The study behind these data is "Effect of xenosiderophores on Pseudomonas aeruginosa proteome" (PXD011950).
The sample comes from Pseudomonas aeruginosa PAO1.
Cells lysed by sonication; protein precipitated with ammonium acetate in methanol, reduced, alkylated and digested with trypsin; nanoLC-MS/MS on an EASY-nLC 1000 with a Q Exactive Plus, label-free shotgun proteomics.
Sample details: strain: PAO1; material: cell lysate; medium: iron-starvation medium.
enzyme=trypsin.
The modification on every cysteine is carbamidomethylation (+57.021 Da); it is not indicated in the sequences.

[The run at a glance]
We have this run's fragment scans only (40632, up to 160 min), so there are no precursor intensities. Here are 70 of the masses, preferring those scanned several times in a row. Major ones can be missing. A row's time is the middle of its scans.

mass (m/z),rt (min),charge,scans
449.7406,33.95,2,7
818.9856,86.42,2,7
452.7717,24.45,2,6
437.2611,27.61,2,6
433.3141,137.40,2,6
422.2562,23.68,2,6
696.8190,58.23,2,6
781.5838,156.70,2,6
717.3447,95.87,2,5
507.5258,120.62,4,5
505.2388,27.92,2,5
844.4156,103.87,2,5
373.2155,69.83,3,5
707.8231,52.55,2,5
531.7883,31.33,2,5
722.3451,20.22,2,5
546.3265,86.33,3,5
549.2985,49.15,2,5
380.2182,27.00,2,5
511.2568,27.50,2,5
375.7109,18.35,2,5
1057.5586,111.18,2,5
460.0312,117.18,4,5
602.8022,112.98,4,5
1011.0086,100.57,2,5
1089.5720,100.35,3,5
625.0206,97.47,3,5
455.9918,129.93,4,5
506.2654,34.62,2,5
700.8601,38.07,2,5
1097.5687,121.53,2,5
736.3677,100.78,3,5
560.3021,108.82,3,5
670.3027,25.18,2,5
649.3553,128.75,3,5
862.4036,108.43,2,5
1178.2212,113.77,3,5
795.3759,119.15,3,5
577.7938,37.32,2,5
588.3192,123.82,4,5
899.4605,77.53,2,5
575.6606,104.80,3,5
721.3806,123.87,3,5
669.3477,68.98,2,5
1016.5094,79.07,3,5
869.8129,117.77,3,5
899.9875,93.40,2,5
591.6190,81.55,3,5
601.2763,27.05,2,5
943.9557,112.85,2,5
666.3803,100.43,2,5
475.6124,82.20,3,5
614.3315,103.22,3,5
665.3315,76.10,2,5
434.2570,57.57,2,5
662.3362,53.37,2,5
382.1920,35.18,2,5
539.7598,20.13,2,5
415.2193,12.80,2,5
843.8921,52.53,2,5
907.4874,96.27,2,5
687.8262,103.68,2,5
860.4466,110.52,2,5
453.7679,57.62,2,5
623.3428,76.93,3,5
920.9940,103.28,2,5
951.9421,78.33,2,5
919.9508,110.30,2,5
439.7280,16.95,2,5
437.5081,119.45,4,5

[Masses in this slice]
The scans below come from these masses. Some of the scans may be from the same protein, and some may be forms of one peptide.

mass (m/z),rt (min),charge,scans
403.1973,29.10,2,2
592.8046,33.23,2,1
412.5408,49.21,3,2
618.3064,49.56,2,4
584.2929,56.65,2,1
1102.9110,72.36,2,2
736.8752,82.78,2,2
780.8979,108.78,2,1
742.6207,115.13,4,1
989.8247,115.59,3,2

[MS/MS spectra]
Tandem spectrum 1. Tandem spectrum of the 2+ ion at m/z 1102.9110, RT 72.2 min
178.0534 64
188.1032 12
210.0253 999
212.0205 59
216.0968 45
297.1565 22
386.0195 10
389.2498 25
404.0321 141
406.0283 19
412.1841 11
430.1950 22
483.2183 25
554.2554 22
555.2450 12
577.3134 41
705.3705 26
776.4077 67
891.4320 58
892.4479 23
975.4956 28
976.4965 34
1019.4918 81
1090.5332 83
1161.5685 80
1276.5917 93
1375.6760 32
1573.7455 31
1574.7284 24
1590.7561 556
Candidate: no reliable match

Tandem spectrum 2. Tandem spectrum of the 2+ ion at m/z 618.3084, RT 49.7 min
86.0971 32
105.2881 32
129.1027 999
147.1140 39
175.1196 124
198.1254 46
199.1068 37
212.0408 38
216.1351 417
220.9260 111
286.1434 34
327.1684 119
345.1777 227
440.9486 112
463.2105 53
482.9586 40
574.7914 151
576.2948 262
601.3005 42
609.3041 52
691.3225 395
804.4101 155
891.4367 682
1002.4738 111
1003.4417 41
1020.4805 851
Candidate: SKESIDLCQR (prob. 0.99)
From: Glutathione peroxidase (PA1287, Q9I457)
Peak assignments: 1020.4805 [y8] | 891.4367 [y7] | 216.1351 [b2] | 691.3225 [y5] | 576.2948 [y4] | 345.1777 [b3] | 804.4101 [y6] | 574.7914 [y9++] | 175.1196 [y1] | 327.1684 [b3-H2O] | 1002.4738 [y8-H2O] | 463.2105 [y3] | 609.3041 [prec-H2O++] | 198.1254 [b2-H2O] | 199.1068 [b2-NH3] | 86.0971 [Imm-L/I]

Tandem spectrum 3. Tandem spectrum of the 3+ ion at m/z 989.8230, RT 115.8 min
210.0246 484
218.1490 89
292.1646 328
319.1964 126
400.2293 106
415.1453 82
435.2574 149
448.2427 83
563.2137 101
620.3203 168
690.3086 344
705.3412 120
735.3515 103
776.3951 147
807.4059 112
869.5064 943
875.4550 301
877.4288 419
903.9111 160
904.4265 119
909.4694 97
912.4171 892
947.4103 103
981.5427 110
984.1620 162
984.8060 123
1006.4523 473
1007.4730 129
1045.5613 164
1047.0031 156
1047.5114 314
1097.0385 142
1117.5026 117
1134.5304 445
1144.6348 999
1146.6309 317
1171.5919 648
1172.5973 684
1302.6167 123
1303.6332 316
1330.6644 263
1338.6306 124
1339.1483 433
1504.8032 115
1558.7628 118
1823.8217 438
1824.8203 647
Candidate: YKGQGLEVLGVPSDDFKQEAADTAETAK (prob. 0.99)
From: Glutathione peroxidase (PA1287, Q9I457)
Peak assignments: 1144.6348 [b11] | 912.4171 [y17++] | 1824.8203 [y17 M+1] | 1006.4523 [y10] | 1134.5304 [y11] | 1823.8217 [y17] | 877.4288 [y9] | 690.3086 [int(PSDDFK)] | 292.1646 [b2] | 1047.5114 [y20++ M+1] | 875.4550 [b8] | 620.3203 [y6] | 1045.5613 [b10] | 984.1620 [prec-NH3+++] | 903.9111 [y17-NH3++] | 1047.0031 [y20++] | 776.3951 [b7] | 319.1964 [y3] | 1338.6306 [y26++] | 705.3412 [y13++] | 1558.7628 [b15] | 1117.5026 [y11-NH3] | 735.3515 [y7] | 218.1490 [y2] | 448.2427 [y4] | 415.1453 [int(PSDD)]

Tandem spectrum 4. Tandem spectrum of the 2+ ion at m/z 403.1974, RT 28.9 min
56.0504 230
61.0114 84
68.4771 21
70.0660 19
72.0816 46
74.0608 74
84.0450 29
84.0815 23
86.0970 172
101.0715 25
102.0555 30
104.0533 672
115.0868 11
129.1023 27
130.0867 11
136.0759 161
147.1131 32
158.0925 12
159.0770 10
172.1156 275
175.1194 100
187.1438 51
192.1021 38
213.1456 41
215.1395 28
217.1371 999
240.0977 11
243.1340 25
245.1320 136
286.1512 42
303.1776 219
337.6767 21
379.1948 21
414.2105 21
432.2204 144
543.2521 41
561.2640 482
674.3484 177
Candidate: MLEAGER (prob. 0.98)
From: UPF0125 protein PAERUG_P19_London_7_VIM_2_05_10_01476 (pasI, A0A080VCW6)
Peak assignments: 217.1371 [a2] | 104.0533 [Imm-M] | 561.2640 [y5] | 674.3484 [y6] | 86.0970 [Imm-L/I] | 432.2204 [y4] | 245.1320 [b2] | 175.1194 [y1] | 286.1512 [y2-H2O] | 543.2521 [y5-H2O] | 102.0555 [Imm-E] | 84.0450 [Imm-E-H2O] | 215.1395 [int(LE-CO)] | 243.1340 [int(LE)] | 414.2105 [y4-H2O] | 337.6767 [y6++] | 158.0925 [y1-NH3]

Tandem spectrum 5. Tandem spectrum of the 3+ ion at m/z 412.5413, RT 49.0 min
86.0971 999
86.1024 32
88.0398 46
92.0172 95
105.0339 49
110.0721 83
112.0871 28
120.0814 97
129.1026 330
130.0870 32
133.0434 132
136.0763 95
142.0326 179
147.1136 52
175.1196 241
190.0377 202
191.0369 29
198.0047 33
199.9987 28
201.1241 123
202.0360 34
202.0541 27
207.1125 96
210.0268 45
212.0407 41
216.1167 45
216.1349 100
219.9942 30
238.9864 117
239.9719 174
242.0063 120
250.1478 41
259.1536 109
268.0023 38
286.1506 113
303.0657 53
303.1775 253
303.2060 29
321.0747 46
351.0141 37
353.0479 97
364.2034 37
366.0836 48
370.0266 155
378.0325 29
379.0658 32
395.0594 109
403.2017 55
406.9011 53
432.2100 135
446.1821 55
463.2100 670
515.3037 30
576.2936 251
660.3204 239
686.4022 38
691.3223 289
Same neutral mass as scan 2, at another charge. The peaks in common include scan 2's b2, y1, y3, y4 and y5.
Candidate: SKESIDLCQR (prob. 0.99)
From: Glutathione peroxidase (PA1287, Q9I457)
Peak assignments: 86.0971 [Imm-L/I] | 463.2100 [y3] | 691.3223 [y5] | 303.1775 [y2] | 576.2936 [y4] | 175.1196 [y1] | 660.3204 [b6] | 432.2100 [b4] | 133.0434 [Imm-C(cam)] | 201.1241 [int(SI)] | 286.1506 [y2-NH3] | 216.1349 [b2] | 446.1821 [y3-NH3] | 88.0398 [Imm-D] | 112.0871 [Imm-R-NH3]

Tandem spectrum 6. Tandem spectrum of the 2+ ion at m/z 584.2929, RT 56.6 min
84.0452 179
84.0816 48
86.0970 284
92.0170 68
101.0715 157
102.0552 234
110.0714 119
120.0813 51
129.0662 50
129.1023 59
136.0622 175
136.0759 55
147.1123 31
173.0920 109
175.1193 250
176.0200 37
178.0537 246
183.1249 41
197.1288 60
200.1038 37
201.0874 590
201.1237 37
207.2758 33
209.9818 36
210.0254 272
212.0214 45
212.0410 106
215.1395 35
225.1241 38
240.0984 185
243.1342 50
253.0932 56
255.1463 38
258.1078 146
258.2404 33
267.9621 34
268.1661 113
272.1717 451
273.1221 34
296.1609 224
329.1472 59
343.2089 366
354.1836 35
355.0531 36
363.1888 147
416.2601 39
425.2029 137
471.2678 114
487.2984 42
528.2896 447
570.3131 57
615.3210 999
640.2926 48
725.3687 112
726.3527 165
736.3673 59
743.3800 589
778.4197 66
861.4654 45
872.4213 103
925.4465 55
Candidate: [Gln->pyro-Glu]-QLAEQSGQAPR (prob. 0.99)
From: Glutathione peroxidase (PA1287, Q9I457)
Peak assignments: 615.3210 [y6] | 201.0874 [int(AE)] | 743.3800 [y7] | 272.1717 [y2] | 528.2896 [y5] | 343.2089 [y3] | 86.0970 [Imm-L/I] | 175.1193 [y1] | 102.0552 [Imm-E] | 296.1609 [b3] | 240.0984 [int(EQ-H2O)] | 84.0452 [a1] | 726.3527 [y7-NH3] | 101.0715 [Imm-Q] | 363.1888 [y7-H2O++] | 258.1078 [int(EQ)] | 425.2029 [b4] | 471.2678 [y4] | 268.1661 [a3] | 725.3687 [y7-H2O] | 173.0920 [int(AE-CO)] | 872.4213 [y8] | 197.1288 [a2] | 329.1472 [int(AEQ)] | 925.4465 [y9-H2O] | 640.2926 [b6] | 225.1241 [b2] | 255.1463 [y2-NH3] | 200.1038 [int(QA)] | 273.1221 [int(QSG)]

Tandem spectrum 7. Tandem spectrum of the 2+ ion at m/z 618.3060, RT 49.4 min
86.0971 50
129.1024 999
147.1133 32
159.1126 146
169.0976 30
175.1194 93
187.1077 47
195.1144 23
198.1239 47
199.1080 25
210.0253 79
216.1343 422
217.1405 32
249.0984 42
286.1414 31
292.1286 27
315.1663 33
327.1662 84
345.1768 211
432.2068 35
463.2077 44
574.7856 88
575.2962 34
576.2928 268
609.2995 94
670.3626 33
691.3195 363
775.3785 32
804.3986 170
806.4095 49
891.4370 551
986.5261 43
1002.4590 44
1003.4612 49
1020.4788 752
The same neutral mass as scan 5, at another charge and at about the same time. Shared peaks include scan 5's b2, b4, y1, y3, y4 and y5.
Candidate: SKESIDLCQR (prob. 0.99)
From: Glutathione peroxidase (PA1287, Q9I457)
Peak assignments: 1020.4788 [y8] | 891.4370 [y7] | 216.1343 [b2] | 691.3195 [y5] | 576.2928 [y4] | 345.1768 [b3] | 804.3986 [y6] | 609.2995 [prec-H2O++] | 175.1194 [y1] | 574.7856 [y9++] | 327.1662 [b3-H2O] | 86.0971 [Imm-L/I] | 1003.4612 [y8-NH3] | 198.1239 [b2-H2O] | 1002.4590 [y8-H2O] | 463.2077 [y3] | 432.2068 [b4] | 199.1080 [b2-NH3]

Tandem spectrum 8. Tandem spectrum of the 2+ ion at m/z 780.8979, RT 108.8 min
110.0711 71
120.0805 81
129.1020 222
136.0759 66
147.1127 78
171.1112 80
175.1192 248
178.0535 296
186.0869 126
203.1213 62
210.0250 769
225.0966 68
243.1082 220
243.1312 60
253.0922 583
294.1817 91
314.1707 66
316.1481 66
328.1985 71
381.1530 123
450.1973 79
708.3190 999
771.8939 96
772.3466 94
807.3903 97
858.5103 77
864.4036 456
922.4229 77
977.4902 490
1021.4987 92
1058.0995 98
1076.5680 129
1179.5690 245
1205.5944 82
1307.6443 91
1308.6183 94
Candidate: GQGLEVLGVPSDDFK (prob. 0.99)
From: Glutathione peroxidase (PA1287, Q9I457)
Peak assignments: 708.3190 [y6] | 977.4902 [y9] | 864.4036 [y8] | 129.1020 [y1-H2O] | 243.1082 [b3] | 1076.5680 [y10] | 186.0869 [b2] | 807.3903 [y7] | 771.8939 [prec-H2O++] | 294.1817 [y2] | 1205.5944 [y11] | 120.0805 [Imm-F] | 171.1112 [int(GL)] | 147.1127 [y1] | 225.0966 [b3-H2O] | 243.1312 [int(LE)]

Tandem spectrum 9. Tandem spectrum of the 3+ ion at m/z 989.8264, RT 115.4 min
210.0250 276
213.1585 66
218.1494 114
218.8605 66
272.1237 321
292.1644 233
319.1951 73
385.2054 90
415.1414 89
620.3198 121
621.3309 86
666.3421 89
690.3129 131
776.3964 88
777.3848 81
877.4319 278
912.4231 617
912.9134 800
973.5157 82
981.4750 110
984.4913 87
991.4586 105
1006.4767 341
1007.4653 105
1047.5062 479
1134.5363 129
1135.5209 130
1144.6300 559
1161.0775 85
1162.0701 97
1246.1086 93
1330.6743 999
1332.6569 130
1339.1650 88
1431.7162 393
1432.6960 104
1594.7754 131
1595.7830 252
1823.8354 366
The same precursor as scan 3 and at about the same time. Shared peaks include that scan's b11, y2, y3, y6, y9, y11, y17 and y17++.
Candidate: YKGQGLEVLGVPSDDFKQEAADTAETAK (prob. 0.90)
From: Glutathione peroxidase (PA1287, Q9I457)
Peak assignments: 912.4231 [y17++] | 1144.6300 [b11] | 1823.8354 [y17] | 1006.4767 [y10] | 272.1237 [int(EAA)] | 877.4319 [y9] | 292.1644 [b2] | 690.3129 [int(PSDDFK)] | 1134.5363 [y11] | 620.3198 [y6] | 218.1494 [y2] | 981.4750 [y19-H2O++] | 1246.1086 [y24++] | 776.3964 [b7] | 1161.0775 [y22++] | 319.1951 [y3]

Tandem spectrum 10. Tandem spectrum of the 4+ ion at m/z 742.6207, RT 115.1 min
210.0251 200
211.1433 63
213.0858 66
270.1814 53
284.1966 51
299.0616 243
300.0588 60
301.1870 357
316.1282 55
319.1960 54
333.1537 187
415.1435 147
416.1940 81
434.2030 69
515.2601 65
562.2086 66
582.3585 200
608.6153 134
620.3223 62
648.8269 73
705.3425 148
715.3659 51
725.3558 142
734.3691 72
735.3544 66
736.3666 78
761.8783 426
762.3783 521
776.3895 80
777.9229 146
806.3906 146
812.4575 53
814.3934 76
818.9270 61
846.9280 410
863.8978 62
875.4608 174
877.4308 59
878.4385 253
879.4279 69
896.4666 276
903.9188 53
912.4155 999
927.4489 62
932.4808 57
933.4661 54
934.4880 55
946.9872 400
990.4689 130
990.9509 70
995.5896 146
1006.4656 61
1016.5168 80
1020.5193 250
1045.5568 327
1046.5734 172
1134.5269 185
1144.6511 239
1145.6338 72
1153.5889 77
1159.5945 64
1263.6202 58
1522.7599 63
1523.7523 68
The same neutral mass as scan 9, at another charge and at about the same time. The peaks in common include that scan's b7, b11, y3, y6, y9, y10, y11 and y17++.
Candidate: YKGQGLEVLGVPSDDFKQEAADTAETAK (prob. 0.99)
From: Glutathione peroxidase (PA1287, Q9I457)
Peak assignments: 912.4155 [y17++] | 301.1870 [y3-H2O] | 1045.5568 [b10] | 1144.6511 [b11] | 1134.5269 [y11] | 875.4608 [b8] | 705.3425 [y13++] | 415.1435 [int(PSDD)] | 806.3906 [y8] | 608.6153 [y17+++] | 990.4689 [y19++] | 776.3895 [b7] | 735.3544 [y7] | 620.3223 [y6] | 863.8978 [y16++] | 1006.4656 [y10] | 877.4308 [y9] | 319.1960 [y3] | 903.9188 [y17-NH3++] | 270.1814 [int(VLG)]

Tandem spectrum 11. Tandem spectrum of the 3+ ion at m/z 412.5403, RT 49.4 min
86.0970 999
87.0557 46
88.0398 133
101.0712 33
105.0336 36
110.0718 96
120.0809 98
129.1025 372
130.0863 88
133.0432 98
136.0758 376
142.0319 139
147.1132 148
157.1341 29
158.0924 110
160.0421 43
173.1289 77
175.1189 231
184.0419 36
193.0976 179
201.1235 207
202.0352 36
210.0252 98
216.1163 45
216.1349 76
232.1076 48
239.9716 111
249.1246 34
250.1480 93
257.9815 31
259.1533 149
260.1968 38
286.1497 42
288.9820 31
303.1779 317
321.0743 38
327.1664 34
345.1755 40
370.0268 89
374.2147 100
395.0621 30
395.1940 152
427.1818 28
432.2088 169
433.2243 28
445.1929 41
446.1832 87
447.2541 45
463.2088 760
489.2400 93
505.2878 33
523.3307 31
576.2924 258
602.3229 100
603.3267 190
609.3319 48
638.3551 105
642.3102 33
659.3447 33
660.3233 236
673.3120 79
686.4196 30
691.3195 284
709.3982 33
The same neutral mass as scan 7, in a different charge state and at about the same time. Recurring here: that scan's b2, b3, b4, y1, y3, y4 and y5.
Candidate: SKESIDLCQR (prob. 0.98)
From: Glutathione peroxidase (PA1287, Q9I457)
Peak assignments: 86.0970 [Imm-L/I] | 463.2088 [y3] | 303.1779 [y2] | 691.3195 [y5] | 576.2924 [y4] | 660.3233 [b6] | 175.1189 [y1] | 201.1235 [int(SI)] | 432.2088 [b4] | 88.0398 [Imm-D] | 158.0924 [y1-NH3] | 133.0432 [Imm-C(cam)] | 446.1832 [y3-NH3] | 673.3120 [y5-H2O] | 173.1289 [int(SI-CO)] | 216.1349 [b2] | 232.1076 [y3++] | 286.1497 [y2-NH3] | 445.1929 [int(ESID)] | 345.1755 [b3] | 327.1664 [b3-H2O] | 642.3102 [b6-H2O] | 101.0712 [Imm-Q]

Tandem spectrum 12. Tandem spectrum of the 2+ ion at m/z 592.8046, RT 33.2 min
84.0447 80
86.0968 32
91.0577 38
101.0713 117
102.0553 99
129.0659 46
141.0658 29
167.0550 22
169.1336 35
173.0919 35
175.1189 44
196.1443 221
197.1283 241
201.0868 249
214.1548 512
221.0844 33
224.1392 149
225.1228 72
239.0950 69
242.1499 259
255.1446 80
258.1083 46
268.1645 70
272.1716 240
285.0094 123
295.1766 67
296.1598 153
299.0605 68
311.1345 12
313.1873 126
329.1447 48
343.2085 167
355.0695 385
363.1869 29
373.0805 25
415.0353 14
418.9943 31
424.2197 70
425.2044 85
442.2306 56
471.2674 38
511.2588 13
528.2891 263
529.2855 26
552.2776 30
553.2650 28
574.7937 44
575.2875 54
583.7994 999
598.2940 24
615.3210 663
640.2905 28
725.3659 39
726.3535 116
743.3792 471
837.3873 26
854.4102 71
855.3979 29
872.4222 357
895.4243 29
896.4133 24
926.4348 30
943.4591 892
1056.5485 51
Relative to scan 6, this peptide measures about 17.02 Da heavier. Recurring here: scan 6's y1, y2, y3, y4, y5, y6, y7 and y8. Shifted by that mass: that scan's b2 to 242.1499, b3 to 313.1873, b4 to 442.2306.
Candidate: QLAEQSGQAPR (prob. 0.99)
From: Glutathione peroxidase (PA1287, Q9I457)
Peak assignments: 583.7994 [prec-H2O++] | 943.4591 [y9] | 615.3210 [y6] | 214.1548 [a2] | 743.3792 [y7] | 872.4222 [y8] | 528.2891 [y5] | 242.1499 [b2] | 201.0868 [int(AE)] | 272.1716 [y2] | 343.2085 [y3] | 296.1598 [b3-NH3] | 224.1392 [b2-H2O] | 313.1873 [b3] | 101.0713 [a1] | 726.3535 [y7-NH3] | 102.0553 [Imm-E] | 425.2044 [b4-NH3] | 84.0447 [Imm-E-H2O] | 255.1446 [y2-NH3] | 225.1228 [b2-NH3] | 854.4102 [y8-H2O] | 424.2197 [b4-H2O] | 295.1766 [b3-H2O] | 442.2306 [b4] | 1056.5485 [y10] | 329.1447 [int(AEQ)] | 258.1083 [int(EQ)] | 175.1189 [y1] | 725.3659 [y7-H2O] | 471.2674 [y4] | 173.0919 [int(AE-CO)] | 86.0968 [Imm-L/I] | 926.4348 [y9-NH3] | 552.2776 [b5-H2O] | 363.1869 [y7-H2O++] | 855.3979 [y8-NH3] | 895.4243 [b9-H2O] | 640.2905 [b6-NH3] | 553.2650 [b5-NH3] | 598.2940 [y6-NH3] | 896.4133 [b9-NH3] | 511.2588 [y5-NH3] | 311.1345 [int(AEQ-H2O)]

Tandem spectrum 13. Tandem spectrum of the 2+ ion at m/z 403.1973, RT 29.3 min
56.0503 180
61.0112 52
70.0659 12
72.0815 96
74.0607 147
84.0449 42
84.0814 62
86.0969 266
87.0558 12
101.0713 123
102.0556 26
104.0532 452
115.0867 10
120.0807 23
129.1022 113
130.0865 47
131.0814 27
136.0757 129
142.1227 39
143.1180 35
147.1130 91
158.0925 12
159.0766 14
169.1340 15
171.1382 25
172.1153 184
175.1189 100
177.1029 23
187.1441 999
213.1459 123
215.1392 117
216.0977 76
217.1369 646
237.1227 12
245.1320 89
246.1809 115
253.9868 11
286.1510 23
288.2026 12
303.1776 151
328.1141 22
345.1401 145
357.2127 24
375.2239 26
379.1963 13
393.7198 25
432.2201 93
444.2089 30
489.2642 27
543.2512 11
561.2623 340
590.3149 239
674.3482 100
Same precursor as scan 4 and at about the same time. Shared peaks include scan 4's b2, y1, y4, y5 and y6.
Candidate: MLEAGER (prob. 0.90)
From: UPF0125 protein PAERUG_P19_London_7_VIM_2_05_10_01476 (pasI, A0A080VCW6)
Peak assignments: 217.1369 [a2] | 104.0532 [Imm-M] | 561.2623 [y5] | 86.0969 [Imm-L/I] | 674.3482 [y6] | 175.1189 [y1] | 432.2201 [y4] | 245.1320 [b2] | 84.0449 [Imm-E-H2O] | 102.0556 [Imm-E] | 286.1510 [y2-H2O] | 158.0925 [y1-NH3] | 543.2512 [y5-H2O]

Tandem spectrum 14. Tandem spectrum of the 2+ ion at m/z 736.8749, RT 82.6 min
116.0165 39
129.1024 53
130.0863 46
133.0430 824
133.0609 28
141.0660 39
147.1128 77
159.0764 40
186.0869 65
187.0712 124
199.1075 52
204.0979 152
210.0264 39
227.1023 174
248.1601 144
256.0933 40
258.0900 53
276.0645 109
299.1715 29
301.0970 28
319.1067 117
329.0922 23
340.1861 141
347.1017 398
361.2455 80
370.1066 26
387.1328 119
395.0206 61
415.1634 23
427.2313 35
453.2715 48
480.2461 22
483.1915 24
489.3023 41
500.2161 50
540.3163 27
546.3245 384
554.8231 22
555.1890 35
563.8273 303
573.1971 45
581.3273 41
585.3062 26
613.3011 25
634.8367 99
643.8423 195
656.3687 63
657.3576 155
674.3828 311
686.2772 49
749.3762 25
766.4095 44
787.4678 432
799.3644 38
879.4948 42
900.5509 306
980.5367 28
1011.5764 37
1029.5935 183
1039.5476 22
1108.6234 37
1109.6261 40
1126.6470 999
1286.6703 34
Candidate: ADCPELLQGQLTK (prob. 0.99)
From: Glutathione peroxidase (PA1287, Q9I457)
Peak assignments: 1126.6470 [y10] | 133.0430 [Imm-C(cam)] | 787.4678 [y7] | 347.1017 [b3] | 546.3245 [y5] | 674.3828 [y6] | 900.5509 [y8] | 563.8273 [y10++] | 643.8423 [y11++] | 1029.5935 [y9] | 227.1023 [int(PE)] | 657.3576 [y6-NH3] | 248.1601 [y2] | 340.1861 [int(PEL)] | 187.0712 [b2] | 387.1328 [int(CPE)] | 319.1067 [a3] | 276.0645 [int(DC)] | 634.8367 [y11-H2O++] | 361.2455 [y3] | 147.1128 [y1] | 186.0869 [int(QG)] | 656.3687 [y6-H2O] | 258.0900 [int(CP)] | 129.1024 [y1-H2O] | 199.1075 [int(PE-CO)] | 500.2161 [int(CPEL)] | 686.2772 [b6] | 453.2715 [int(PELL)] | 130.0863 [y1-NH3] | 573.1971 [b5] | 489.3023 [y4] | 581.3273 [int(PELLQ)] | 159.0764 [a2] | 1109.6261 [y10-NH3] | 799.3644 [b7] | 1011.5764 [y9-H2O] | 427.2313 [int(LQGQ)] | 555.1890 [b5-H2O] | 1286.6703 [y11] | 299.1715 [int(LQG)] | 329.0922 [b3-H2O] | 554.8231 [y10-H2O++]

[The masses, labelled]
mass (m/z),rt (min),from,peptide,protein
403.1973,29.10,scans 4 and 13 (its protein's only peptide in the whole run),MLEAGER,pasI (rests on one peptide)
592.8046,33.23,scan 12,QLAEQSGQAPR,Glutathione peroxidase (Q9I457)
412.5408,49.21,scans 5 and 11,SKESIDLCQR,Glutathione peroxidase (Q9I457)
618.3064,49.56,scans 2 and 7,SKESIDLCQR,Glutathione peroxidase (Q9I457)
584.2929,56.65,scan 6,[Gln->pyro-Glu]-QLAEQSGQAPR,Glutathione peroxidase (Q9I457)
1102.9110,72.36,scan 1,unknown,-
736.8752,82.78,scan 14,ADCPELLQGQLTK,Glutathione peroxidase (Q9I457)
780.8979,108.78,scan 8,GQGLEVLGVPSDDFK,Glutathione peroxidase (Q9I457)
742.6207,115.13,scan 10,YKGQGLEVLGVPSDDFKQEAADTAETAK,Glutathione peroxidase (Q9I457)
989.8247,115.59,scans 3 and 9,YKGQGLEVLGVPSDDFKQEAADTAETAK,Glutathione peroxidase (Q9I457)

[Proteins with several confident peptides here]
- Scans 2, 3, 5, 6, 7, 8, 9, 10, 11, 12 and 14: 5 peptides of Glutathione peroxidase (PA1287, Q9I457). These scans cover residues 22-34, 37-46, 77-104 and 133-143 of its 184 residues.